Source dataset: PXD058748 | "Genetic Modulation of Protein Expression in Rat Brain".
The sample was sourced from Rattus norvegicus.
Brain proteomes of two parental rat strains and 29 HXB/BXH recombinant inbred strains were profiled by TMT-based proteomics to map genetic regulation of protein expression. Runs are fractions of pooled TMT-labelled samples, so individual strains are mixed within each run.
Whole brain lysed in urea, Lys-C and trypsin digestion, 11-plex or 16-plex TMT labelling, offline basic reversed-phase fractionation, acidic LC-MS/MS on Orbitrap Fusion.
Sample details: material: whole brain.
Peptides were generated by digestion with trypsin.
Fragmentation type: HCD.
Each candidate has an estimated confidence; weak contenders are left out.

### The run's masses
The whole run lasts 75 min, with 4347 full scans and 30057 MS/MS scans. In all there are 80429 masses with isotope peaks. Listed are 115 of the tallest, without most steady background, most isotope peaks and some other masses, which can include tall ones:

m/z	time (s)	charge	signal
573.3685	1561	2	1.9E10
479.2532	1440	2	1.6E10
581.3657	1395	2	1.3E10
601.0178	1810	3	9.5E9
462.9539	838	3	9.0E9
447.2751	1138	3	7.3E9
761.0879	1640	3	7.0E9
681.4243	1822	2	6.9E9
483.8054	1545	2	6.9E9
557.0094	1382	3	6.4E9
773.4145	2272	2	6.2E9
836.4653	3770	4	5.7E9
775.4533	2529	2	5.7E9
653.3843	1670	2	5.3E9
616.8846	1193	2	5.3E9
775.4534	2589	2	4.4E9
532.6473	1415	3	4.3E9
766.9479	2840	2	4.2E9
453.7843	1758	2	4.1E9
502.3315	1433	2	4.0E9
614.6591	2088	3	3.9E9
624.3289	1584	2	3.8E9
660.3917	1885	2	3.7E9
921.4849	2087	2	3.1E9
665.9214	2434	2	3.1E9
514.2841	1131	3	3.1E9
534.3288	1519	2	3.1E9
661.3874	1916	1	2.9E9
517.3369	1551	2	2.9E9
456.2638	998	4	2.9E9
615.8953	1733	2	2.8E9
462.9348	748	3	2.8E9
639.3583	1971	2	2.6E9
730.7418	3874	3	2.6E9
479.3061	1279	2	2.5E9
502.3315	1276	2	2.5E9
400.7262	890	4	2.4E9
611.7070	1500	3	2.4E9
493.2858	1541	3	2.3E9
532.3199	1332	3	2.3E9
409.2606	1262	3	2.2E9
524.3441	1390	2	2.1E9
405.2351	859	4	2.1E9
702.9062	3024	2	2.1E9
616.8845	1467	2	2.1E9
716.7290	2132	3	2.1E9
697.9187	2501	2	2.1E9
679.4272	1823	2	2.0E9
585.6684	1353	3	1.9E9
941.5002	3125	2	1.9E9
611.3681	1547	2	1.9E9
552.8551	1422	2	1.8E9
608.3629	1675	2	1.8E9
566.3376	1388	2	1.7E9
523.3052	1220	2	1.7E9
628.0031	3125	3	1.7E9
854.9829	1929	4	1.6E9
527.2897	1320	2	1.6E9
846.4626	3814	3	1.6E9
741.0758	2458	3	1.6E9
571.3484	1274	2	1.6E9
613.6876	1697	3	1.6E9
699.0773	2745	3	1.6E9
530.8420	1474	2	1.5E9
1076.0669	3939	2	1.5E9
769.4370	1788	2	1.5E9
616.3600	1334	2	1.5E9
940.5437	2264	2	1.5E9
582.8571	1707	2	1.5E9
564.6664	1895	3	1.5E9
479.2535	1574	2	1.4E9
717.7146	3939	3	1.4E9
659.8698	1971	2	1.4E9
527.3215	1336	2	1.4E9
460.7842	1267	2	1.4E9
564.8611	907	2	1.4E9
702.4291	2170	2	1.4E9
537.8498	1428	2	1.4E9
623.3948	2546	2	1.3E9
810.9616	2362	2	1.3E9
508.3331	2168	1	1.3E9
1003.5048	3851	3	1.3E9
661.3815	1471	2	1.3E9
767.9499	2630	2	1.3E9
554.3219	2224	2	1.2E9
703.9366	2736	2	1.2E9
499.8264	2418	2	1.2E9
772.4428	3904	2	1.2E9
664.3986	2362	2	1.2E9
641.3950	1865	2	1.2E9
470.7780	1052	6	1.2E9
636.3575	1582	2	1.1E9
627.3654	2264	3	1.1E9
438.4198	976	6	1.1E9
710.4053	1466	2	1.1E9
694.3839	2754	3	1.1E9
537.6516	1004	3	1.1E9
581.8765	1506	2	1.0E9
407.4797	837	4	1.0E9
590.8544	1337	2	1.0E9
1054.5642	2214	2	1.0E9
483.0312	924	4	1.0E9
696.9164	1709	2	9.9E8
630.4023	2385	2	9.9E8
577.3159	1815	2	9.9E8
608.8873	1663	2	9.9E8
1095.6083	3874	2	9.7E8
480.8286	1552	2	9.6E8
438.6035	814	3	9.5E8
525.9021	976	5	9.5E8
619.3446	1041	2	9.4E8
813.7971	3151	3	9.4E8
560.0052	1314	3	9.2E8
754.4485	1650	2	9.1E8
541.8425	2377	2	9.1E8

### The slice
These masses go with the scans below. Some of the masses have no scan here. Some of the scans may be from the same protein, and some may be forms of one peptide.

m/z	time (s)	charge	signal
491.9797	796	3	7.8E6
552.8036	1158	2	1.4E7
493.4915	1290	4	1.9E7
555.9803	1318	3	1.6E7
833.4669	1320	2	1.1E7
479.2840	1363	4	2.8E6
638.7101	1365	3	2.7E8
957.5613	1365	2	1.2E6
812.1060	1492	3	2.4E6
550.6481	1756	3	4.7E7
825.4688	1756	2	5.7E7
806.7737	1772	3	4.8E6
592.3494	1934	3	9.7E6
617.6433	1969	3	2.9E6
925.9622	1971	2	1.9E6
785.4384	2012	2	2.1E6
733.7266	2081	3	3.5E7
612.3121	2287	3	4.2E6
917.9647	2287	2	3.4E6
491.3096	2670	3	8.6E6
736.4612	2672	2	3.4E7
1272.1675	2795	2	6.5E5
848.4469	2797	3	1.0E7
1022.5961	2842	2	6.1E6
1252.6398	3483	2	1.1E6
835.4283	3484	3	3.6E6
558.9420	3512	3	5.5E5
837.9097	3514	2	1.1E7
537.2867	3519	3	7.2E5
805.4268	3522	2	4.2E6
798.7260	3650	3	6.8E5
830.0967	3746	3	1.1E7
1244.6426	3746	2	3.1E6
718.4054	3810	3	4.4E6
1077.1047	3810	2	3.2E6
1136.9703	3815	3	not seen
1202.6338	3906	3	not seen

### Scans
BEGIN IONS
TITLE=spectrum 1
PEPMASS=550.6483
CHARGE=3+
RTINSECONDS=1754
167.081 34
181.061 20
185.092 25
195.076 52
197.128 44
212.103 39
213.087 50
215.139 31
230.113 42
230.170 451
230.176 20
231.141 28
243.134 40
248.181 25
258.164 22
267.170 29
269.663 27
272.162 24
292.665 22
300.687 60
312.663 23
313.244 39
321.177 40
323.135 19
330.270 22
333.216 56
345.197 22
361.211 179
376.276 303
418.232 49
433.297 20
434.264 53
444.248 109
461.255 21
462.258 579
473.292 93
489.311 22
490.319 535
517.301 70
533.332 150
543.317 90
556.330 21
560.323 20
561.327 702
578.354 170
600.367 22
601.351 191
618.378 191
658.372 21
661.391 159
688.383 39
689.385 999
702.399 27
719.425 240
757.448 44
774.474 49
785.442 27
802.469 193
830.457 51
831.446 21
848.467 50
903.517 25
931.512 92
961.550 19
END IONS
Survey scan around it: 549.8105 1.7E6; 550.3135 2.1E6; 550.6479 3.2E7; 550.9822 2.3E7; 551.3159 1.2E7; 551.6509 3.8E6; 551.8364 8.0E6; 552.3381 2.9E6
Candidate: (tmt)-MTVQLETQNK(tmt)
Confidence in the match: firm
Alternatives: none close
Protein: Biliverdin reductase A (Blvra, P46844)
Assignments:
- TQ-H2O internal, 212.103
- LE-CO internal, 215.139
- TQ internal, 230.113
- intact tag, 230.170
- LE internal, 243.134
- a1, 333.216
- b1, 361.211
- y1, 376.276
- a2, 434.264
- b2-H2O, 444.248
- b2, 462.258
- y2-NH3, 473.292
- y2, 490.319
- a3, 533.332
- b3-H2O, 543.317
- b3, 561.327
- y3-H2O, 600.367
- y3-NH3, 601.351
- y3, 618.378
- a4, 661.391
- b4, 689.385
- y4-NH3, 702.399
- y4, 719.425
- a5, 774.474
- b5-NH3, 785.442
- b5, 802.469
- y5-H2O, 830.457
- y5-NH3, 831.446
- y5, 848.467
- a6, 903.517
- b6, 931.512
- y6, 961.550

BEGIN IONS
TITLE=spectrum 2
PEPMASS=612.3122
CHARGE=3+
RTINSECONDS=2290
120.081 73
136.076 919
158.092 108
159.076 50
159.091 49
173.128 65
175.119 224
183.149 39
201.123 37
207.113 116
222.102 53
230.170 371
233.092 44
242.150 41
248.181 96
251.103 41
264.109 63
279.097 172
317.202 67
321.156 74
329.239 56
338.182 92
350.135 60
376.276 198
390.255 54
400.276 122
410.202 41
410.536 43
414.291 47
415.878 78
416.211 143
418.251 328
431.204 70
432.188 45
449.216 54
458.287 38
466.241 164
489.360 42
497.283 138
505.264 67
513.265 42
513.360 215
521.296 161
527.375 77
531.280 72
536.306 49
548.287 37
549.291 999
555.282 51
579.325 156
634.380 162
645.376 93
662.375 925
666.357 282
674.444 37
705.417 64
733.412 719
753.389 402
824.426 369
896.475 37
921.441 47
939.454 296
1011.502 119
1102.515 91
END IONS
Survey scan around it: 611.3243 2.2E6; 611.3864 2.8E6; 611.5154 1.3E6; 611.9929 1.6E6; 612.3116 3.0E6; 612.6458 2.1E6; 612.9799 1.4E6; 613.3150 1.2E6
Candidate: (tmt)-STMLAYDASSIQYR
Confidence in the match: firm
Alternatives: none close
Protein: Gamma-aminobutyric acid receptor subunit beta-2 (Gabrb2, P63138)
Assignments:
- immonium Y, 136.076
- y1-NH3, 158.092
- AS internal, 159.076
- SI-CO internal, 173.128
- y1, 175.119
- SI internal, 201.123
- intact tag, 230.170
- IQ internal, 242.150
- YD-CO internal, 251.103
- YD internal, 279.097
- b1, 317.202
- y2-NH3, 321.156
- y2, 338.182
- AYD internal, 350.135
- a2, 390.255
- SSIQ internal, 416.211
- b2, 418.251
- y3-NH3, 449.216
- y3, 466.241
- a3, 521.296
- b3-H2O, 531.280
- b3, 549.291
- y4, 579.325
- a4, 634.380
- b4, 662.375
- y5, 666.357
- a5, 705.417
- b5, 733.412
- y6, 753.389
- y7, 824.426
- b6, 896.475
- y8-H2O, 921.441
- y8, 939.454
- b7, 1011.502
- y9, 1102.515

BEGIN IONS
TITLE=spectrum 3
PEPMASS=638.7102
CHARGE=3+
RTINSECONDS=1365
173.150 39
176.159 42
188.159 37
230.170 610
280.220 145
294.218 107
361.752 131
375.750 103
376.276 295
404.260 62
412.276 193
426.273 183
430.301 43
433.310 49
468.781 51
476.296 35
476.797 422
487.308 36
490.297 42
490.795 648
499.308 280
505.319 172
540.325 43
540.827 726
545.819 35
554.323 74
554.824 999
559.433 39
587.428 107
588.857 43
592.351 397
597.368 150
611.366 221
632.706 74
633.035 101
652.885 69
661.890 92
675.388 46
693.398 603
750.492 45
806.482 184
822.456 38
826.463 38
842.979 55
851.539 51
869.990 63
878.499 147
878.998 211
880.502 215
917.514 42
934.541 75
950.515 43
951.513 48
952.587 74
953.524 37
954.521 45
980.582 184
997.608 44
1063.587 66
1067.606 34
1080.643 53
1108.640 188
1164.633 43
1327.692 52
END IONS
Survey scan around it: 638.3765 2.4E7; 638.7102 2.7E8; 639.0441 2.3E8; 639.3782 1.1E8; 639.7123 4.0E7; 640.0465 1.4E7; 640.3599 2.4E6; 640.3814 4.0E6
Candidate: (tmt)-K(tmt)YTEQITSEK(tmt)
Confidence in the match: firm
Alternatives: none close
Protein: NADH dehydrogenase [ubiquinone] 1 alpha subcomplex subunit 5 (Ndufa5, Q63362)
Assignments:
- intact tag, 230.170
- b1²⁺, 294.218
- b2²⁺, 375.750
- y1, 376.276
- b3²⁺, 426.273
- y2-H2O, 487.308
- b4²⁺, 490.795
- y2, 505.319
- b5-H2O²⁺, 545.819
- b5²⁺, 554.824
- a1, 559.433
- b1, 587.428
- y3, 592.351
- b6²⁺, 611.366
- prec-H2O³⁺, 632.706
- prec-NH3³⁺, 633.035
- b7-H2O²⁺, 652.885
- b7²⁺, 661.890
- y4-H2O, 675.388
- y4, 693.398
- b2, 750.492
- y5, 806.482
- b3, 851.539
- y6-NH3, 917.514
- y6, 934.541
- a4, 952.587
- b4, 980.582
- y7, 1063.587
- a5, 1080.643
- b5, 1108.640
- y8, 1164.633
- y9, 1327.692

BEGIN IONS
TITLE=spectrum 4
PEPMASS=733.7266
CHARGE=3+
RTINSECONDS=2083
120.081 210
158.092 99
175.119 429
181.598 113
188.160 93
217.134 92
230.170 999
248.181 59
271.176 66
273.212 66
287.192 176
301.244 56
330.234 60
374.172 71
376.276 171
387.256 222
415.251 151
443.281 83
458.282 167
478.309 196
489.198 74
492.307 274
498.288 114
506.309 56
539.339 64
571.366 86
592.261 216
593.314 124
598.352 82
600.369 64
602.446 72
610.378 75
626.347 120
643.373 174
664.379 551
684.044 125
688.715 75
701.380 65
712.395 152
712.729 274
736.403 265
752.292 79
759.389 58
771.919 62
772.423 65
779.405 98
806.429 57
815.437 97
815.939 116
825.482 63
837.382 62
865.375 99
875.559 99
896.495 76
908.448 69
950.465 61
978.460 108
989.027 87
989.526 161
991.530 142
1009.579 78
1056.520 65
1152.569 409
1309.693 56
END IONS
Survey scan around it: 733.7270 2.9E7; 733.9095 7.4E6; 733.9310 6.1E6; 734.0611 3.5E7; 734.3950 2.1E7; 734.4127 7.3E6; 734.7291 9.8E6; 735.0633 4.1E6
Candidate: (tmt)-GQM(ox)QK(tmt)PFEDASFALR
Confidence in the match: firm
Alternatives: none close
Protein: Peptidyl-prolyl cis-trans isomerase (Pin1, B0BNL2)
Assignments:
- immonium F, 120.081
- y1-NH3, 158.092
- y1, 175.119
- intact tag, 230.170
- y2-NH3, 271.176
- b1, 287.192
- PFE internal, 374.172
- a2, 387.256
- b2, 415.251
- PFED internal, 489.198
- b3-CH4SO, 498.288
- y4, 506.309
- b4-CH4SO, 626.347
- y6, 664.379
- prec-CH4SO³⁺, 712.395
- prec-CH4SO³⁺ iso1, 712.729
- b9-H2O²⁺, 759.389
- y7, 779.405
- y8, 908.448
- y10, 1152.569

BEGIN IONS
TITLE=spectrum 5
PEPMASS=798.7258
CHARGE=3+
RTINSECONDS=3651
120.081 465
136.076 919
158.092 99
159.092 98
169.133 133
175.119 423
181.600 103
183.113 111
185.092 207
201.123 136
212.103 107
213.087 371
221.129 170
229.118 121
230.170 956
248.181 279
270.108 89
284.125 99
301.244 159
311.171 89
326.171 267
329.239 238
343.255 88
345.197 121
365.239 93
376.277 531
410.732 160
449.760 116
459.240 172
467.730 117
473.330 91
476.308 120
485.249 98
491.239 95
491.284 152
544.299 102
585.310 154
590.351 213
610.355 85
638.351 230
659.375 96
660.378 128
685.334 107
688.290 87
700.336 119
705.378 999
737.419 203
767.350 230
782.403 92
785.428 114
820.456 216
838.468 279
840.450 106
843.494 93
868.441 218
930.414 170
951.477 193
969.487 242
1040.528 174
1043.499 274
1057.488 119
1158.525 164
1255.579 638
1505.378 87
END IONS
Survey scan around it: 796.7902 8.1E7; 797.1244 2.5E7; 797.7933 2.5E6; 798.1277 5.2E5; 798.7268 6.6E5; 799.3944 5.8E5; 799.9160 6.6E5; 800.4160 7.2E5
Candidate: (tmt)-VFNDYTAVPDLYFENAMR
Confidence in the match: firm
Alternatives: none close
Protein: Endothelin-converting enzyme 1 (Ece1, P42893)
Assignments:
- immonium F, 120.081
- immonium Y, 136.076
- y1-NH3, 158.092
- y1, 175.119
- PD-CO internal, 185.092
- DL-CO internal, 201.123
- PD internal, 213.087
- DL internal, 229.118
- intact tag, 230.170
- a1, 301.244
- PDL internal, 326.171
- b1, 329.239
- b2, 476.308
- y4, 491.239
- b3, 590.351
- b4, 705.378
- y6, 767.350
- a5, 840.450
- b5, 868.441
- y7, 930.414
- b6-H2O, 951.477
- b6, 969.487
- b7, 1040.528
- y8, 1043.499
- y9, 1158.525
- y10, 1255.579

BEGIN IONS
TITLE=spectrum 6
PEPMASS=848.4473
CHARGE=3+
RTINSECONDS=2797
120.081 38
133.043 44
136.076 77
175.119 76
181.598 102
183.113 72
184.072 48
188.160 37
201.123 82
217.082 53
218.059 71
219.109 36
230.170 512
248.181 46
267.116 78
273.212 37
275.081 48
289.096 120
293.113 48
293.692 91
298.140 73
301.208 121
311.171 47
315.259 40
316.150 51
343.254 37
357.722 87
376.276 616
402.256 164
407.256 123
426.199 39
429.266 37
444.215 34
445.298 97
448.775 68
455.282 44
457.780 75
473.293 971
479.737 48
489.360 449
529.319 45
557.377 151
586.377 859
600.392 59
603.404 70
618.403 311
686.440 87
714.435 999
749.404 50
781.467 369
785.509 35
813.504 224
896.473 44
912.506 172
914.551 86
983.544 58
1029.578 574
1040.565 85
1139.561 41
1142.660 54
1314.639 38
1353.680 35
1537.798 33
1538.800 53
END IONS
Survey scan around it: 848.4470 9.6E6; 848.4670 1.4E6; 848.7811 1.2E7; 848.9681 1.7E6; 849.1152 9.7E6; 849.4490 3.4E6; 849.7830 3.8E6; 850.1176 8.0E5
Candidate: (tmt)-ATAIQVTDISGGC(cam)GAMYEIK(tmt)
Confidence in the match: firm
Alternatives: none close
Protein: BolA family member 3 (Bola3, A0ABK0LLV6)
Assignments:
- immonium C(cam), 133.043
- immonium Y, 136.076
- VT-H2O internal, 183.113
- VT internal, 201.123
- TD internal, 217.082
- GC(cam) internal, 218.059
- intact tag, 230.170
- a1, 273.212
- GGC(cam) internal, 275.081
- C(cam)GA internal, 289.096
- YE internal, 293.113
- VTD-H2O internal, 298.140
- b1, 301.208
- VTD internal, 316.150
- y1, 376.276
- b2, 402.256
- a3, 445.298
- b3-H2O, 455.282
- b3, 473.293
- y2, 489.360
- b4, 586.377
- y3-H2O, 600.392
- y3, 618.403
- a5, 686.440
- b5, 714.435
- y4, 781.467
- a6, 785.509
- b6, 813.504
- y5, 912.506
- b7, 914.551
- y6, 983.544
- b8, 1029.578
- y7, 1040.565
- b9, 1142.660
- y10, 1314.639

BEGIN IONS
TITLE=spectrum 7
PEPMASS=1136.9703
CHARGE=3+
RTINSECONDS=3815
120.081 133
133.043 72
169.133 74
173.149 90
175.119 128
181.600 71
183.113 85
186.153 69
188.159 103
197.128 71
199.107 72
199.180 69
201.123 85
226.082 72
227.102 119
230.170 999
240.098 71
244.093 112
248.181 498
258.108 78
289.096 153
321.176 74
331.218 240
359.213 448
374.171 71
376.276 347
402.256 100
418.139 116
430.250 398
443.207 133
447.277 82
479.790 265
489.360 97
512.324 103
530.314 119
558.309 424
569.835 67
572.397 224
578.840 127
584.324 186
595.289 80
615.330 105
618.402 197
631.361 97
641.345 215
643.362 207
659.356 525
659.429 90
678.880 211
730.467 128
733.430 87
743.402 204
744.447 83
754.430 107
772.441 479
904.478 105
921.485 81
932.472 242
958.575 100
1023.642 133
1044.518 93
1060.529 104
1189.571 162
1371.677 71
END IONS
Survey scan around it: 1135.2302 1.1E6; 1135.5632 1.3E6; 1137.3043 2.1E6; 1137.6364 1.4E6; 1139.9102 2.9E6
Candidate: (tmt)-EAQTLC(cam)QELSLLIGEQYLK(tmt)DELK(tmt)
Confidence in the match: firm
Alternatives: none close
Protein: Microtubule-actin cross-linking factor 1 (Macf1, D3ZHV2)
Assignments:
- immonium C(cam), 133.043
- LS-H2O internal, 183.113
- LS internal, 201.123
- intact tag, 230.170
- QE-H2O internal, 240.098
- QE internal, 258.108
- C(cam)Q internal, 289.096
- a1, 331.218
- b1, 359.213
- y1, 376.276
- a2, 402.256
- C(cam)QE internal, 418.139
- b2, 430.250
- y2, 489.360
- a3, 530.314
- b3, 558.309
- y3, 618.402
- a4, 631.361
- b4-H2O, 641.345
- b4, 659.356
- y4, 733.430
- a5, 744.447
- b5-H2O, 754.430
- b5, 772.441
- a6, 904.478
- b6, 932.472
- b7, 1060.529
- b8, 1189.571
- b10-H2O, 1371.677

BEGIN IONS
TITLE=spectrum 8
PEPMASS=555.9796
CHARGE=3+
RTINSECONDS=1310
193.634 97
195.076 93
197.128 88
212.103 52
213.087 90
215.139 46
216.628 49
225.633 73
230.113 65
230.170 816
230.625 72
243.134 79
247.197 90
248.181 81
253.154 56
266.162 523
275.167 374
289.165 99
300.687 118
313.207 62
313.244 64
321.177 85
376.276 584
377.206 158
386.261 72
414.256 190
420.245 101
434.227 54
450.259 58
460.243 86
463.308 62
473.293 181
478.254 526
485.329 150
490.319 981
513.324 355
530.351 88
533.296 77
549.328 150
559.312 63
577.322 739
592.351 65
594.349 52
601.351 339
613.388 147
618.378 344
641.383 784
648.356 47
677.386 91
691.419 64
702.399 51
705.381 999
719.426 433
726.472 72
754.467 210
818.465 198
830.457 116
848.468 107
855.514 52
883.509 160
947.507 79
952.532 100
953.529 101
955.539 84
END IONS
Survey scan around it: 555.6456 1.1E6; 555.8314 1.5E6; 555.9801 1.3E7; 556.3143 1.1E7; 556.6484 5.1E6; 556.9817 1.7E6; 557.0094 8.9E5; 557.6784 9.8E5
Relative to scan 1, this peptide measures about 15.99 Da heavier. The peaks in common include scan 1's y1, y2, y3, y4 and y5. Moved by the same mass: scan 1's b1 to 377.206, b2 to 478.254, b3 to 577.322, b4 to 705.381, b5 to 818.465.
Candidate: (tmt)-M(ox)TVQLETQNK(tmt)
Confidence in the match: firm
Alternatives: none close
Protein: Biliverdin reductase A (Blvra, P46844)
Assignments:
- TQ-H2O internal, 212.103
- LE-CO internal, 215.139
- TQ internal, 230.113
- intact tag, 230.170
- LE internal, 243.134
- y1, 376.276
- b1, 377.206
- b2-CH4SO, 414.256
- a2, 450.259
- b2-H2O, 460.243
- y2-NH3, 473.293
- b2, 478.254
- y2, 490.319
- b3-CH4SO, 513.324
- a3, 549.328
- b3-H2O, 559.312
- b3, 577.322
- y3-NH3, 601.351
- y3, 618.378
- b4-CH4SO, 641.383
- a4, 677.386
- y4-NH3, 702.399
- b4, 705.381
- y4, 719.426
- b5-CH4SO, 754.467
- b5, 818.465
- y5-H2O, 830.457
- y5, 848.468
- b6-CH4SO, 883.509
- b6, 947.507

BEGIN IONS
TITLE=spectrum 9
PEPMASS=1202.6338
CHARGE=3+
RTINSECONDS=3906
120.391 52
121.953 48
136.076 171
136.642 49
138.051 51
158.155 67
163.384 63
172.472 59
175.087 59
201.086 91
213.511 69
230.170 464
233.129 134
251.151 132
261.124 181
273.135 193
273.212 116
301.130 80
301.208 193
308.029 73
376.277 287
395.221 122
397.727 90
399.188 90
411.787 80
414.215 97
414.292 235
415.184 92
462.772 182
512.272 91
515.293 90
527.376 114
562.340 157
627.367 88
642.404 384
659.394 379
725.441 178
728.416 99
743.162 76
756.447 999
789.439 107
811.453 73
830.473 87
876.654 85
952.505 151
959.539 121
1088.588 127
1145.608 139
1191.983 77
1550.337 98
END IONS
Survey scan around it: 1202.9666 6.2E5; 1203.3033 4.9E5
Candidate: (tmt)-ALIDM(ox)YAEGVADLDEIVLHYPYIPPGEK(tmt)
Confidence in the match: good
Alternatives: none close
Protein: Glutathione S-transferase alpha-3 (Gsta3, P04904)
Assignments:
- immonium Y, 136.076
- AE internal, 201.086
- intact tag, 230.170
- YP-CO internal, 233.129
- LH internal, 251.151
- YP internal, 261.124
- HY-CO internal, 273.135
- a1, 273.212
- HY internal, 301.130
- b1, 301.208
- y1, 376.277
- LHY internal, 414.215
- b2, 414.292
- ADLD internal, 415.184
- b3, 527.376
- y3, 562.340
- b4, 642.404
- y4, 659.394
- b5-CH4SO, 725.441
- y5, 756.447
- b5, 789.439
- b6, 952.505
- b7-CH4SO, 959.539
- b8-CH4SO, 1088.588
- b9-CH4SO, 1145.608

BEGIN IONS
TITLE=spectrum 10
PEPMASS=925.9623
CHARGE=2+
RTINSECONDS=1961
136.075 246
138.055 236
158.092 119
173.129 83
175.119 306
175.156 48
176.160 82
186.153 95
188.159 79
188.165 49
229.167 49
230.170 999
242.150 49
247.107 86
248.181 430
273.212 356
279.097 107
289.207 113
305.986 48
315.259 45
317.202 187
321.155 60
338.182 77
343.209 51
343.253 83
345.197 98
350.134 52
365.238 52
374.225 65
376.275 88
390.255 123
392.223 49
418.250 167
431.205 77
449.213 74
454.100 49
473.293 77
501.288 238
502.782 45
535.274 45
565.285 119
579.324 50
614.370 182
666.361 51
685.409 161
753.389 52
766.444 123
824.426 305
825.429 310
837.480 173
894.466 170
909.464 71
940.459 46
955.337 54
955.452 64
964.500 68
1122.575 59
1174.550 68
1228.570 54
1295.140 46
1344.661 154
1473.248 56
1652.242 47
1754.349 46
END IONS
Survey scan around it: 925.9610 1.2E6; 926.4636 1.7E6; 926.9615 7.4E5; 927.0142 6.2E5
Relative to scan 2, this peptide measures about 16.00 Da heavier. Shared peaks include scan 2's b1, b2, y1, y2, y4, y5, y6 and y7. Shifted by that mass: scan 2's b3 to 565.285.
Candidate: (tmt)-STM(ox)LAYDASSIQYR
Confidence in the match: firm
Alternatives: none close
Protein: Gamma-aminobutyric acid receptor subunit beta-2 (Gabrb2, P63138)
Assignments:
- immonium Y, 136.075
- y1-NH3, 158.092
- y1, 175.119
- intact tag, 230.170
- a1, 289.207
- b1, 317.202
- y2-NH3, 321.155
- y2, 338.182
- AYD internal, 350.134
- a2, 390.255
- b2, 418.250
- y3-NH3, 449.213
- b3-CH4SO, 501.288
- b3, 565.285
- y4, 579.324
- b4-CH4SO, 614.370
- y5, 666.361
- b5-CH4SO, 685.409
- y6, 753.389
- y7, 824.426
- y7 iso1, 825.429
- b6-H2O, 894.466

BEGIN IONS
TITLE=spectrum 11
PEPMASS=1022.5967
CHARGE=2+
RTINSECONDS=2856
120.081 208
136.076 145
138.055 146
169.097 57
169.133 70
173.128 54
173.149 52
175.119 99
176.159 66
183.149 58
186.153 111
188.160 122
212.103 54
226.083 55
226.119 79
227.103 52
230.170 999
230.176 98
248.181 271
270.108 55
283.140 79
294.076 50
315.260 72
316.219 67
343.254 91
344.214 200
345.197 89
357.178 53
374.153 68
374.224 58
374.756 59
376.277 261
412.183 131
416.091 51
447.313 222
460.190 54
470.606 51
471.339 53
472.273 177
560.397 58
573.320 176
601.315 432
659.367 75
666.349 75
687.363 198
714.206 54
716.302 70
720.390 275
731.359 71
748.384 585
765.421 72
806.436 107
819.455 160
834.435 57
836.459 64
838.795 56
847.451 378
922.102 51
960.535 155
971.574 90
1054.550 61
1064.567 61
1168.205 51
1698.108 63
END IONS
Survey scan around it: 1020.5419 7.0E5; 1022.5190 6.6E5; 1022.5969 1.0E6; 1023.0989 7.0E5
Candidate: (tmt)-NQEFVLLPANEIAK(tmt)
Confidence in the match: firm
Alternatives: none close
Protein: Kelch-like family member 5 (Klhl5, Q1EG90)
Assignments:
- immonium F, 120.081
- intact tag, 230.170
- PAN internal, 283.140
- a1, 316.219
- b1, 344.214
- NEI internal, 357.178
- y1, 376.277
- PANE internal, 412.183
- y2, 447.313
- b2, 472.273
- y3, 560.397
- a3, 573.320
- b3, 601.315
- a4, 720.390
- b4-NH3, 731.359
- b4, 748.384
- a5, 819.455
- b5, 847.451
- b6, 960.535
- y7, 971.574

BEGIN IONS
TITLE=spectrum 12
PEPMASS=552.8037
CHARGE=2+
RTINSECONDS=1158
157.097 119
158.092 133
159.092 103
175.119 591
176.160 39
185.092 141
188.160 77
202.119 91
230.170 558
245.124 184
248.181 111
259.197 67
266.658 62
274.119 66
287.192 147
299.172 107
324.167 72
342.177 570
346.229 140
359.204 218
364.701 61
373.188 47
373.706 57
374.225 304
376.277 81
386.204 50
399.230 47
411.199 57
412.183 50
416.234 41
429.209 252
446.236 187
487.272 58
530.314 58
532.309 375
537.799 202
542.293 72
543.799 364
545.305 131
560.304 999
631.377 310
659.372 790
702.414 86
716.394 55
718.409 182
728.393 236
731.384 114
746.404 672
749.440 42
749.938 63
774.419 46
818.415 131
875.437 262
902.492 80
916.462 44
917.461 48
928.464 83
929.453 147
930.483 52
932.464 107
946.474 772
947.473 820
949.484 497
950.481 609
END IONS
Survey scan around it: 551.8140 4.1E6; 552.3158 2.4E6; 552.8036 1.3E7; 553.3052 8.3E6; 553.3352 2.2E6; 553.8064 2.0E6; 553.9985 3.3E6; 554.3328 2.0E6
Candidate: (tmt)-GSWVSPSR
Confidence in the match: firm
Alternatives: none close
Protein: Transmembrane protein 121B (Tmem121b, M0R697)
Assignments:
- SP-CO internal, 157.097
- y1-NH3, 158.092
- immonium W, 159.092
- y1, 175.119
- SP internal, 185.092
- intact tag, 230.170
- y2-NH3, 245.124
- a1, 259.197
- SW internal, 274.119
- b1, 287.192
- y3-NH3, 342.177
- a2, 346.229
- y3, 359.204
- SWV internal, 373.188
- b2, 374.225
- y4-NH3, 429.209
- y4, 446.236
- a3, 532.309
- b3-H2O, 542.293
- prec-H2O²⁺, 543.799
- y5, 545.305
- b3, 560.304
- a4, 631.377
- b4, 659.372
- a5, 718.409
- b5-H2O, 728.393
- y6, 731.384
- b5, 746.404
- y7, 818.415
- a7, 902.492
- b7, 930.483

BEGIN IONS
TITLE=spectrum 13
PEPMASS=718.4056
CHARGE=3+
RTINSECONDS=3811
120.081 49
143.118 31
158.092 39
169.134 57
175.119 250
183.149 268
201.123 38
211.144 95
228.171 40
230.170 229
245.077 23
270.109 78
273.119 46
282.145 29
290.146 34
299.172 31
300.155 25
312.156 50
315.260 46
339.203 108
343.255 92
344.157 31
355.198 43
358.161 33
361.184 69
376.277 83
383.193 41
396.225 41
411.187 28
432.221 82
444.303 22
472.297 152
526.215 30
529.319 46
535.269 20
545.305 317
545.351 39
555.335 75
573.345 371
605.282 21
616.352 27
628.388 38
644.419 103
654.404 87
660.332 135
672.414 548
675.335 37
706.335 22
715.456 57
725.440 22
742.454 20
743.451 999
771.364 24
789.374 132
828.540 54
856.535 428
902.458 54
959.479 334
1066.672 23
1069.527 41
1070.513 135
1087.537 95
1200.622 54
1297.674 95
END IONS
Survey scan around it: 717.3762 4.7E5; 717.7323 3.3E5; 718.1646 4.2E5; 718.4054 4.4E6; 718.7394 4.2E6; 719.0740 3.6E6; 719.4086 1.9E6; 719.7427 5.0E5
Candidate: (tmt)-LETVALPLQGLEDLAADR
Confidence in the match: firm
Alternatives: none close
Protein: Microtubule-actin cross-linking factor 1 (Macf1, D3ZHV2)
Assignments:
- y1-NH3, 158.092
- y1, 175.119
- LP-CO internal, 183.149
- TV internal, 201.123
- LP internal, 211.144
- intact tag, 230.170
- ED internal, 245.077
- y2-NH3, 273.119
- GLE-H2O internal, 282.145
- y2, 290.146
- LQG internal, 299.172
- GLE internal, 300.155
- a1, 315.260
- PLQ internal, 339.203
- b1, 343.255
- y3-NH3, 344.157
- LED internal, 358.161
- y3, 361.184
- PLQG internal, 396.225
- y4, 432.221
- a2, 444.303
- b2, 472.297
- y10-H2O²⁺, 535.269
- y5, 545.305
- a3, 545.351
- b3-H2O, 555.335
- b3, 573.345
- a4, 644.419
- b4-H2O, 654.404
- y6, 660.332
- b4, 672.414
- a5, 715.456
- b5-H2O, 725.440
- b5, 743.451
- y7-H2O, 771.364
- y7, 789.374
- a6, 828.540
- b6, 856.535
- y8, 902.458
- y9, 959.479
- b8, 1066.672
- y10-H2O, 1069.527
- y10-NH3, 1070.513
- y10, 1087.537
- y11, 1200.622
- y12, 1297.674

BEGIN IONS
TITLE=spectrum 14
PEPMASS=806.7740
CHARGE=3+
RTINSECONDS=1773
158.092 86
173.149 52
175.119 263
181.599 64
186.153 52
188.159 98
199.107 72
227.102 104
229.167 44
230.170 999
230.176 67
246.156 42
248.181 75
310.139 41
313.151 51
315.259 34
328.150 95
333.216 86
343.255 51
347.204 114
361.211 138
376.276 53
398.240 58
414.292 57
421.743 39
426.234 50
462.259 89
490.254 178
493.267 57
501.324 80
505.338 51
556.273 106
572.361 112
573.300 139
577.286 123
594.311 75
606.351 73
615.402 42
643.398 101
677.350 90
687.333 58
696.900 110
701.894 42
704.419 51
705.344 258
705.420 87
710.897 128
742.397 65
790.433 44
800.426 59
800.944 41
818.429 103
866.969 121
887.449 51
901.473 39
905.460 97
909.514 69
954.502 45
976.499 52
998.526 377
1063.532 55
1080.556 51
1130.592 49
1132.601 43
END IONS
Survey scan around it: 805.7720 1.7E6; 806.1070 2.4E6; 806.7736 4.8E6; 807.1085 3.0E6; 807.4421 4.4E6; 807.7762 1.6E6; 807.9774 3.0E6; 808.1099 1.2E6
Candidate: (tmt)-MESQLSASK(tmt)PTGGLPETAR
Confidence in the match: firm
Alternatives: none close
Protein: Microtubule-actin cross-linking factor 1 (Macf1, D3ZHV2)
Assignments:
- y1-NH3, 158.092
- y1, 175.119
- PT internal, 199.107
- PE internal, 227.102
- intact tag, 230.170
- y2, 246.156
- PET-H2O internal, 310.139
- PTGG internal, 313.151
- PET internal, 328.150
- a1, 333.216
- y3, 347.204
- b1, 361.211
- PTGGL internal, 426.234
- a2, 462.259
- b2, 490.254
- y5-NH3, 556.273
- y5, 573.300
- b3, 577.286
- SK(tmt)PT internal, 643.398
- a4, 677.350
- b4-H2O, 687.333
- b9-H2O²⁺, 701.894
- b4, 705.344
- b9²⁺, 710.897
- a5, 790.433
- y8, 800.426
- y14²⁺, 800.944
- b5, 818.429
- b13²⁺, 866.969
- b6-H2O, 887.449
- y9, 901.473
- b6, 905.460
- b7, 976.499
- y10, 998.526
- b8, 1063.532

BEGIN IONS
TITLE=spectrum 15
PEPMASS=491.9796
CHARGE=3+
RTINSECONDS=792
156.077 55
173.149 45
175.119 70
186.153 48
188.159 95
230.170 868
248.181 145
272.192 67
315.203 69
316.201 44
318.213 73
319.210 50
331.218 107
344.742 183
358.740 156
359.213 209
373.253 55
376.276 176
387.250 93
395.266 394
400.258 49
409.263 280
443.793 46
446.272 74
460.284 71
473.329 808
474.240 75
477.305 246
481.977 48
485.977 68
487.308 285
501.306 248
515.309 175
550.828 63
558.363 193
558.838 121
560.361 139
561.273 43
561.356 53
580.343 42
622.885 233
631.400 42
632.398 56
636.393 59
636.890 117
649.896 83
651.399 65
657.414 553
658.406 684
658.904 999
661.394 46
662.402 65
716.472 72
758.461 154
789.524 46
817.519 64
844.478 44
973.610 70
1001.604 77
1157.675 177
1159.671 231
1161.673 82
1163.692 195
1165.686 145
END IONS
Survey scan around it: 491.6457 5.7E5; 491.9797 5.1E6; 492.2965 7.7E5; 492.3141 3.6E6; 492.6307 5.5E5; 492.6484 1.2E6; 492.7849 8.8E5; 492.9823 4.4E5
Candidate: (tmt)-EK(tmt)TPSPK(tmt)
Confidence in the match: firm
Alternatives: none close
Protein: Nuclear ubiquitous casein and cyclin-dependent kinase substrate 1 (Nucks1, Q9EPJ0)
Assignments:
- intact tag, 230.170
- a1, 331.218
- b2²⁺, 358.740
- b1, 359.213
- y1, 376.276
- b3-H2O²⁺, 400.258
- b3²⁺, 409.263
- y2, 473.329
- prec-H2O³⁺, 485.977
- b5²⁺, 501.306
- y6²⁺, 558.363
- y3, 560.361
- y4, 657.414
- b2, 716.472
- y5, 758.461
- a3, 789.524
- b3, 817.519
- a5, 973.610
- b5, 1001.604

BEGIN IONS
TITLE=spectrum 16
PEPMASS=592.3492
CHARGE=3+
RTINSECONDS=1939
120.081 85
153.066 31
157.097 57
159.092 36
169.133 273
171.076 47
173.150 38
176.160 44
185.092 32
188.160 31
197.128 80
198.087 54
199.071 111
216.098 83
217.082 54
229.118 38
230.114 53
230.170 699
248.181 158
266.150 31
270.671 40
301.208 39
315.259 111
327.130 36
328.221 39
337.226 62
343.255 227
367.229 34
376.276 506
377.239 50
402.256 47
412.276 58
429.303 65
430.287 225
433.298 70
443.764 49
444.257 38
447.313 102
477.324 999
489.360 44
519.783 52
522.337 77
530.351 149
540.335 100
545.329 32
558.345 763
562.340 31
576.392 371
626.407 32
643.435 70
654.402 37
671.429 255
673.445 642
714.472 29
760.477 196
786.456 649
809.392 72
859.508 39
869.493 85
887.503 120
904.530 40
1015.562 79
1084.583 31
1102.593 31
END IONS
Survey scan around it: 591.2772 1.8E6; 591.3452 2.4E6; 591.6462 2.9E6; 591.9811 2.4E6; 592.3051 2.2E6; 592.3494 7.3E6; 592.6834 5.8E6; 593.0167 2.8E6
Candidate: (tmt)-ISQLDTQSPVTK(tmt)
Confidence in the match: firm
Alternatives: none close
Protein: Pyridine nucleotide-disulfide oxidoreductase domain-containing protein 2 (Pyroxd2, Q68FT3)
Assignments:
- SP-CO internal, 157.097
- PV-CO internal, 169.133
- SP internal, 185.092
- PV internal, 197.128
- SQ-H2O internal, 198.087
- DT-H2O internal, 199.071
- SQ internal, 216.098
- DT internal, 217.082
- LD internal, 229.118
- TQ internal, 230.114
- intact tag, 230.170
- a1, 315.259
- y4-H2O²⁺, 328.221
- y4²⁺, 337.226
- b1, 343.255
- y1, 376.276
- b2-H2O, 412.276
- b2, 430.287
- y2, 477.324
- a3, 530.351
- b3-H2O, 540.335
- b3, 558.345
- y3, 576.392
- a4, 643.435
- b4-NH3, 654.402
- b4, 671.429
- y4, 673.445
- y5, 760.477
- b5, 786.456
- a6, 859.508
- b6-H2O, 869.493
- b6, 887.503
- b7, 1015.562
- b8-H2O, 1084.583
- b8, 1102.593

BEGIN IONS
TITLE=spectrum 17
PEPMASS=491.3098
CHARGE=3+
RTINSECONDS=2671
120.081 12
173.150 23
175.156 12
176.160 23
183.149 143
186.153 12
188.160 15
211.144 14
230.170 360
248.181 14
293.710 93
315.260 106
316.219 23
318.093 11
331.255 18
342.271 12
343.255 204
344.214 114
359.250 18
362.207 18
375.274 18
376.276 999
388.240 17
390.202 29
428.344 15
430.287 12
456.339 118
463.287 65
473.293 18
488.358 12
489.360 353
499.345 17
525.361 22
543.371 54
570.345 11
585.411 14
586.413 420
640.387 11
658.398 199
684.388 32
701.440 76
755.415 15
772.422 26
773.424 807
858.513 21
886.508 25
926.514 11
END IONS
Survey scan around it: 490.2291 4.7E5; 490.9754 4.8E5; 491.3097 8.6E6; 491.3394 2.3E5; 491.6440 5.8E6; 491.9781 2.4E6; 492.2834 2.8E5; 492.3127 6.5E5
Candidate: (tmt)-ILSDDIPIK(tmt)
Confidence in the match: firm
Alternatives: none close
Protein: UV excision repair protein RAD23 (Rad23a, A6IY71)
Assignments:
- IP-CO internal, 183.149
- IP internal, 211.144
- intact tag, 230.170
- y3²⁺, 293.710
- a1, 315.260
- SDD internal, 318.093
- b1, 343.255
- y1-NH3, 359.250
- y1, 376.276
- a2, 428.344
- b2, 456.339
- y2, 489.360
- b3-H2O, 525.361
- b3, 543.371
- y3, 586.413
- b4-H2O, 640.387
- b4, 658.398
- b5-H2O, 755.415
- b5, 773.424
- a6, 858.513
- b6, 886.508

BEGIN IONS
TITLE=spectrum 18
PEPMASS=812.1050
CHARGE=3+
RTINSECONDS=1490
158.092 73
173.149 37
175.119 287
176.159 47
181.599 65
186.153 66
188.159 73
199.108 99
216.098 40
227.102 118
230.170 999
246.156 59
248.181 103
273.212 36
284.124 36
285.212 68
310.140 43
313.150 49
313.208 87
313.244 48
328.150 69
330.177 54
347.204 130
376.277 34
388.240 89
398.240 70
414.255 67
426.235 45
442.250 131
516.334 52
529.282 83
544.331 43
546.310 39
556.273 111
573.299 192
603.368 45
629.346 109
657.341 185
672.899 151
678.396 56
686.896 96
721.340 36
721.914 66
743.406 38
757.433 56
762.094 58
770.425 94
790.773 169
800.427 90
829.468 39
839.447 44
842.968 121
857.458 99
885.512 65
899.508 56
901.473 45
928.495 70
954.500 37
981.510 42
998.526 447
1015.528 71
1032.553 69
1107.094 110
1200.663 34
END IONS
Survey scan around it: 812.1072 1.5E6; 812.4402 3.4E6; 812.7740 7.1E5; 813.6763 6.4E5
Relative to scan 14, the neutral mass is about 15.99 Da heavier. The peaks in common include that scan's y1, y2, y3, y5, y8, y9 and y10. Shifted by that mass: scan 14's b4 to 721.340.
Candidate: (tmt)-M(ox)ESQLSASK(tmt)PTGGLPETAR
Confidence in the match: firm
Alternatives: none close
Protein: Microtubule-actin cross-linking factor 1 (Macf1, D3ZHV2)
Assignments:
- y1-NH3, 158.092
- y1, 175.119
- TGG internal, 216.098
- intact tag, 230.170
- y2, 246.156
- PET-H2O internal, 310.140
- PTGG internal, 313.150
- PET internal, 328.150
- y3-NH3, 330.177
- y3, 347.204
- PTGGL internal, 426.235
- b2-CH4SO, 442.250
- ASK(tmt) internal, 516.334
- b3-CH4SO, 529.282
- y5-NH3, 556.273
- y5, 573.299
- SASK(tmt) internal, 603.368
- b4-CH4SO, 657.341
- y11²⁺, 678.396
- b4, 721.340
- y12²⁺, 721.914
- y7, 743.406
- y13²⁺, 757.433
- b5-CH4SO, 770.425
- prec-CH4SO³⁺, 790.773
- y8, 800.427
- b6-CH4SO, 857.458
- y9, 901.473
- b7-CH4SO, 928.495
- y10, 998.526
- b8-CH4SO, 1015.528

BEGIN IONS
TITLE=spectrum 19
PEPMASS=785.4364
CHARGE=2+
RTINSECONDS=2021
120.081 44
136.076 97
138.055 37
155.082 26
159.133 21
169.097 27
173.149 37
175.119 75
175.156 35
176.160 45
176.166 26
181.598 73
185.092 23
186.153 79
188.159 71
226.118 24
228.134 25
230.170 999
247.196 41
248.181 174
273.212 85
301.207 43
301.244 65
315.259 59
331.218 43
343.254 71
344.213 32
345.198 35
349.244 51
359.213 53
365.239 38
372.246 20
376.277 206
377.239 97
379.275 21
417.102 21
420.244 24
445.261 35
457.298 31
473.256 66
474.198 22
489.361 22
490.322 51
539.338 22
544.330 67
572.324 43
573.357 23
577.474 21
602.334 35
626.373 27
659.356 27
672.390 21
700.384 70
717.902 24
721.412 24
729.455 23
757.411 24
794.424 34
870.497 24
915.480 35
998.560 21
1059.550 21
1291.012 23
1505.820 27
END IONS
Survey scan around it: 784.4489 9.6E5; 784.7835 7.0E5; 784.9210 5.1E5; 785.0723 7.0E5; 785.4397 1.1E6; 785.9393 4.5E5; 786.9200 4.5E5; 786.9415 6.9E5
Candidate: (tmt)-ENVQLMSYK(tmt)
Confidence in the match: good
Alternatives: none close
Protein: Nonsense-mediated mRNA decay factor SMG8 (Smg8, D3ZQ80)
Assignments:
- immonium Y, 136.076
- intact tag, 230.170
- a1, 331.218
- b1, 359.213
- y1, 376.277
- a2, 445.261
- b2, 473.256
- y2, 539.338
- a3, 544.330
- b3, 572.324
- y3, 626.373
- a4, 672.390
- b4, 700.384
- y4, 757.411
- y5, 870.497
- y6, 998.560

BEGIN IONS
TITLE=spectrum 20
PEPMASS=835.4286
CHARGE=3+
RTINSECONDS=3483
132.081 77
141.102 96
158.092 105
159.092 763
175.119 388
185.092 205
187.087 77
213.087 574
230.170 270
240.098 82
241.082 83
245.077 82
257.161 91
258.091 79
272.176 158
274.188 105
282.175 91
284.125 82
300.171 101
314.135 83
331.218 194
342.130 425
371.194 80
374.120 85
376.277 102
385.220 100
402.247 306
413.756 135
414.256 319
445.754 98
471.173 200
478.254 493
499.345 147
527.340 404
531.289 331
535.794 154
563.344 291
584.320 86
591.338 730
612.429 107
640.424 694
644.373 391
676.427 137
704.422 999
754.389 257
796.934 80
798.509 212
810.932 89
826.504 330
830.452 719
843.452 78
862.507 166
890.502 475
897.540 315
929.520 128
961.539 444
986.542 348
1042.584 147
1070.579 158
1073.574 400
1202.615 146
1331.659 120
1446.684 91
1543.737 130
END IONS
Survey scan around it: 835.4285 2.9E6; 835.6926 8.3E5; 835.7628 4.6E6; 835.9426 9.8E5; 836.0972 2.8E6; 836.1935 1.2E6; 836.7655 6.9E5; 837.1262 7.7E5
Candidate: (tmt)-TM(ox)ILWAPDEESGVWLEQVR
Confidence in the match: firm
Alternatives: none close
Protein: Elongator complex protein 2 (Elp2, Q496Z0)
Assignments:
- y1-NH3, 158.092
- immonium W, 159.092
- y1, 175.119
- PD-CO internal, 185.092
- PD internal, 213.087
- intact tag, 230.170
- DE internal, 245.077
- y2-NH3, 257.161
- LW-CO internal, 272.176
- y2, 274.188
- APD internal, 284.125
- LW internal, 300.171
- b1, 331.218
- PDE internal, 342.130
- LEQ internal, 371.194
- DEE internal, 374.120
- y3-NH3, 385.220
- y3, 402.247
- b2-CH4SO, 414.256
- PDEE internal, 471.173
- b2, 478.254
- b3-CH4SO, 527.340
- y4, 531.289
- a3, 563.344
- b3, 591.338
- b4-CH4SO, 640.424
- y5, 644.373
- a4, 676.427
- b4, 704.422
- b5-CH4SO, 826.504
- y6, 830.452
- a5, 862.507
- b5, 890.502
- b6-CH4SO, 897.540
- y7, 929.520
- b6, 961.539
- y8, 986.542
- y9, 1073.574
- y10, 1202.615
- y11, 1331.659
- y12, 1446.684
- y13, 1543.737

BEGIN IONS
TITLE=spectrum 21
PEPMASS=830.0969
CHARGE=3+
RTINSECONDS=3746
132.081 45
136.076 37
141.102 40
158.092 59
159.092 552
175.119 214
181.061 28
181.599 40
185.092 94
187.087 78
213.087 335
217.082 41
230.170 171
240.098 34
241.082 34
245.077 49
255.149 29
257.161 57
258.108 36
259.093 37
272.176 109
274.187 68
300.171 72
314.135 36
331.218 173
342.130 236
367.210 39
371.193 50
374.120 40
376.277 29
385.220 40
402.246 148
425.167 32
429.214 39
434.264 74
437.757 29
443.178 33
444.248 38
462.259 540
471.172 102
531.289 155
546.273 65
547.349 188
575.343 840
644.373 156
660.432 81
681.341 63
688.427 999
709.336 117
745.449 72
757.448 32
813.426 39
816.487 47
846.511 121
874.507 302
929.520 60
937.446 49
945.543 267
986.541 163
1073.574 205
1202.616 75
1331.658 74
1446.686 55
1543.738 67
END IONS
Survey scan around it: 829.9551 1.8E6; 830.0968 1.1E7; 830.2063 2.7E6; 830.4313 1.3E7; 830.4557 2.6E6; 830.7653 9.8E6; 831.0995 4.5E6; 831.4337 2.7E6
Against scan 20, this peptide measures about 16.00 Da lighter. The peaks in common include that scan's y5, y7, y8, y9, y10, y11, y12 and y13. Moved by the same mass: that scan's b2 to 462.259, b3 to 575.343, b4 to 688.427, b5 to 874.507, b6 to 945.543.
Candidate: (tmt)-TMILWAPDEESGVWLEQVR
Confidence in the match: firm
Alternatives: none close
Protein: Elongator complex protein 2 (Elp2, Q496Z0)
Assignments:
- y1-NH3, 158.092
- immonium W, 159.092
- y1, 175.119
- PD-CO internal, 185.092
- PD internal, 213.087
- ES internal, 217.082
- intact tag, 230.170
- EQ-H2O internal, 240.098
- EE-H2O internal, 241.082
- DE internal, 245.077
- y2-NH3, 257.161
- EQ internal, 258.108
- EE internal, 259.093
- LW-CO internal, 272.176
- y2, 274.187
- LW internal, 300.171
- b1, 331.218
- PDE internal, 342.130
- LEQ internal, 371.193
- DEE internal, 374.120
- y3-NH3, 385.220
- y3, 402.246
- WLE internal, 429.214
- a2, 434.264
- b2-H2O, 444.248
- b2, 462.259
- PDEE internal, 471.172
- y4, 531.289
- a3, 547.349
- b3, 575.343
- y5, 644.373
- a4, 660.432
- b4, 688.427
- y6-NH3, 813.426
- a5, 846.511
- b5, 874.507
- y7, 929.520
- b6, 945.543
- y8, 986.541
- y9, 1073.574
- y10, 1202.616
- y11, 1331.658
- y12, 1446.686
- y13, 1543.738

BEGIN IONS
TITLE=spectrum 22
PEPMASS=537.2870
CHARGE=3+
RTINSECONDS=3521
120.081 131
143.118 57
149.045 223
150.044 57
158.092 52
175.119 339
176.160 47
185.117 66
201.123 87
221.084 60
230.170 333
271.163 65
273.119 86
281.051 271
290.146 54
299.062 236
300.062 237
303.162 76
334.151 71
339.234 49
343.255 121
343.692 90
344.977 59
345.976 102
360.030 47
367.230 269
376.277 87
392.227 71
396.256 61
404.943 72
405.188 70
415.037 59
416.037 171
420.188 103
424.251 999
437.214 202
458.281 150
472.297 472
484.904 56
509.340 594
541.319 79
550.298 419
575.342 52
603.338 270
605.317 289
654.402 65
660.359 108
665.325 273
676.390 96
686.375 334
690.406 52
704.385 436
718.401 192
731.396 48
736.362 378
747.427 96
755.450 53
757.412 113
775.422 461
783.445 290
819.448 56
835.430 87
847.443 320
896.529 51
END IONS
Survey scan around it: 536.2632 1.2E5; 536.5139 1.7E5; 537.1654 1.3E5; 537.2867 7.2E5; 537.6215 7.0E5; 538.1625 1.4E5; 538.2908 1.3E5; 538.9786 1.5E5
Candidate: (tmt)-LEMTAVADIFDR
Confidence in the match: firm
Alternatives: none close
Protein: Microtubule-actin cross-linking factor 1 (Macf1, D3ZHV2)
Assignments:
- immonium F, 120.081
- y1-NH3, 158.092
- y1, 175.119
- intact tag, 230.170
- y2-NH3, 273.119
- y2, 290.146
- b1, 343.255
- y3-NH3, 420.188
- y3, 437.214
- b2, 472.297
- y4, 550.298
- a3, 575.342
- b3, 603.338
- y5, 665.325
- a4, 676.390
- b4-H2O, 686.375
- b4, 704.385
- y6, 736.362
- a5, 747.427
- b5-H2O, 757.412
- b5, 775.422
- y7, 835.430

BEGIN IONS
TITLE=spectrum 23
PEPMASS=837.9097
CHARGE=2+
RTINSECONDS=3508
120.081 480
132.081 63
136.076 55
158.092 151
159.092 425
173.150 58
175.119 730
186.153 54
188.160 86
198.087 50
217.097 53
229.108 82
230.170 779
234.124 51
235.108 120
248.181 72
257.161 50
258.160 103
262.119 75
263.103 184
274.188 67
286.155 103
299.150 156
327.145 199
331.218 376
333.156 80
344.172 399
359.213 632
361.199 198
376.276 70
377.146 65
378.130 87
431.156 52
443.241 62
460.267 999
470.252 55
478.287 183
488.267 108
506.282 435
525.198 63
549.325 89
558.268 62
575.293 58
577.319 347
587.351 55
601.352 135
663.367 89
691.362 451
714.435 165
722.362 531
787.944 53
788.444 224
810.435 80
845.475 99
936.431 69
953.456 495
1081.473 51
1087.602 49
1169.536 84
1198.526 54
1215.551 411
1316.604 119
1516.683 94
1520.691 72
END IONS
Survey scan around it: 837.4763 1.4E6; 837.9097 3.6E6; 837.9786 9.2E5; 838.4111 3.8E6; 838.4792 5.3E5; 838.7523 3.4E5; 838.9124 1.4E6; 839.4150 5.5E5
Candidate: (tmt)-EFANFDFDVWR
Confidence in the match: firm
Alternatives: none close
Protein: Microtubule-actin cross-linking factor 1 (Macf1, D3ZHV2)
Assignments:
- immonium F, 120.081
- y1-NH3, 158.092
- immonium W, 159.092
- y1, 175.119
- intact tag, 230.170
- NF-CO internal, 234.124
- FD-CO internal, 235.108
- VW-CO internal, 258.160
- NF internal, 262.119
- FD internal, 263.103
- VW internal, 286.155
- a1, 331.218
- FAN internal, 333.156
- y2-NH3, 344.172
- b1, 359.213
- y2, 361.199
- NFD internal, 377.146
- DFD internal, 378.130
- y3-NH3, 443.241
- y3, 460.267
- a2, 478.287
- b2-H2O, 488.267
- b2, 506.282
- FDFD internal, 525.198
- a3, 549.325
- y4-NH3, 558.268
- y4, 575.293
- b3, 577.319
- a4, 663.367
- b4, 691.362
- y5, 722.362
- b6-NH3, 936.431
- b6, 953.456
- y8-NH3, 1081.473
- y9, 1169.536
- b8-NH3, 1198.526
- b8, 1215.551
- y10, 1316.604

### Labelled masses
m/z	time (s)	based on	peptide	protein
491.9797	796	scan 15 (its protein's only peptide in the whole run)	(tmt)-EK(tmt)TPSPK(tmt)	Nucks1 (rests on one peptide)
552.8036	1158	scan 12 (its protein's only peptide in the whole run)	(tmt)-GSWVSPSR	Tmem121b (rests on one peptide)
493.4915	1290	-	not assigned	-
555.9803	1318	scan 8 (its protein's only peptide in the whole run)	(tmt)-M(ox)TVQLETQNK(tmt)	Blvra (rests on one peptide)
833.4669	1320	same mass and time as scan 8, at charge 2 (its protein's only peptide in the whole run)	(tmt)-M(ox)TVQLETQNK(tmt)	Blvra (rests on one peptide)
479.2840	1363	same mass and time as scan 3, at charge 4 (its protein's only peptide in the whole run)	(tmt)-K(tmt)YTEQITSEK(tmt)	Ndufa5 (rests on one peptide)
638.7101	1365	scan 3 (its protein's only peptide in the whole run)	(tmt)-K(tmt)YTEQITSEK(tmt)	Ndufa5 (rests on one peptide)
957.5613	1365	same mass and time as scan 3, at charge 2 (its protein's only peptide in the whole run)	(tmt)-K(tmt)YTEQITSEK(tmt)	Ndufa5 (rests on one peptide)
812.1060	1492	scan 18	(tmt)-M(ox)ESQLSASK(tmt)PTGGLPETAR	Macf1
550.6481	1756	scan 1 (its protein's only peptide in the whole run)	(tmt)-MTVQLETQNK(tmt)	Blvra (rests on one peptide)
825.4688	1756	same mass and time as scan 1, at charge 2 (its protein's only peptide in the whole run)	(tmt)-MTVQLETQNK(tmt)	Blvra (rests on one peptide)
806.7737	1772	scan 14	(tmt)-MESQLSASK(tmt)PTGGLPETAR	Macf1
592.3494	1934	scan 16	(tmt)-ISQLDTQSPVTK(tmt)	Pyroxd2
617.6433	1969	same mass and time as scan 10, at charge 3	(tmt)-STM(ox)LAYDASSIQYR	Gabrb2
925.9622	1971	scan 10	(tmt)-STM(ox)LAYDASSIQYR	Gabrb2
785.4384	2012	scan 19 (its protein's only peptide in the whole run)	(tmt)-ENVQLMSYK(tmt)	Smg8 (rests on one peptide)
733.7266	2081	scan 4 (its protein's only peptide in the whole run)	(tmt)-GQM(ox)QK(tmt)PFEDASFALR	Pin1 (rests on one peptide)
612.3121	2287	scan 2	(tmt)-STMLAYDASSIQYR	Gabrb2
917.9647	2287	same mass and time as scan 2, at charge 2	(tmt)-STMLAYDASSIQYR	Gabrb2
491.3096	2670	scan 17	(tmt)-ILSDDIPIK(tmt)	Rad23a
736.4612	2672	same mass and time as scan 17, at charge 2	(tmt)-ILSDDIPIK(tmt)	Rad23a
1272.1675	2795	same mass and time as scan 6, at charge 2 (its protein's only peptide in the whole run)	(tmt)-ATAIQVTDISGGC(cam)GAMYEIK(tmt)	Bola3 (rests on one peptide)
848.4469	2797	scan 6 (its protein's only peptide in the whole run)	(tmt)-ATAIQVTDISGGC(cam)GAMYEIK(tmt)	Bola3 (rests on one peptide)
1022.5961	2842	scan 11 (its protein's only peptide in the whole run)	(tmt)-NQEFVLLPANEIAK(tmt)	Klhl5 (rests on one peptide)
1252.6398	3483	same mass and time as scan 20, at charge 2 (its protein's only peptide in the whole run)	(tmt)-TM(ox)ILWAPDEESGVWLEQVR	Elp2 (rests on one peptide)
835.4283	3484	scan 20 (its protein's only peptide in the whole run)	(tmt)-TM(ox)ILWAPDEESGVWLEQVR	Elp2 (rests on one peptide)
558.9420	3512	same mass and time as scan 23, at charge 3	(tmt)-EFANFDFDVWR	Macf1
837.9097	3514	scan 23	(tmt)-EFANFDFDVWR	Macf1
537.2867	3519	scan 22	(tmt)-LEMTAVADIFDR	Macf1
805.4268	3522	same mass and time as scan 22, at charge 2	(tmt)-LEMTAVADIFDR	Macf1
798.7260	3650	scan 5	(tmt)-VFNDYTAVPDLYFENAMR	Ece1
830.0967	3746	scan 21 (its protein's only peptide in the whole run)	(tmt)-TMILWAPDEESGVWLEQVR	Elp2 (rests on one peptide)
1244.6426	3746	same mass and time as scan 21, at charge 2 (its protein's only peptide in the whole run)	(tmt)-TMILWAPDEESGVWLEQVR	Elp2 (rests on one peptide)
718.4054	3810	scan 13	(tmt)-LETVALPLQGLEDLAADR	Macf1
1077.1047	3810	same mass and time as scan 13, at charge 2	(tmt)-LETVALPLQGLEDLAADR	Macf1
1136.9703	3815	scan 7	(tmt)-EAQTLC(cam)QELSLLIGEQYLK(tmt)DELK(tmt)	Macf1
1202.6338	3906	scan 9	(tmt)-ALIDM(ox)YAEGVADLDEIVLHYPYIPPGEK(tmt)	Gsta3

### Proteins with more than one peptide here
- Scans 7, 13, 14, 18, 22 and 23: 5 peptides of Microtubule-actin cross-linking factor 1 (Macf1, D3ZHV2). These scans cover residues 2680-2702, 2705-2722, 4393-4411, 5064-5074 and 5122-5133 of its 5430 residues.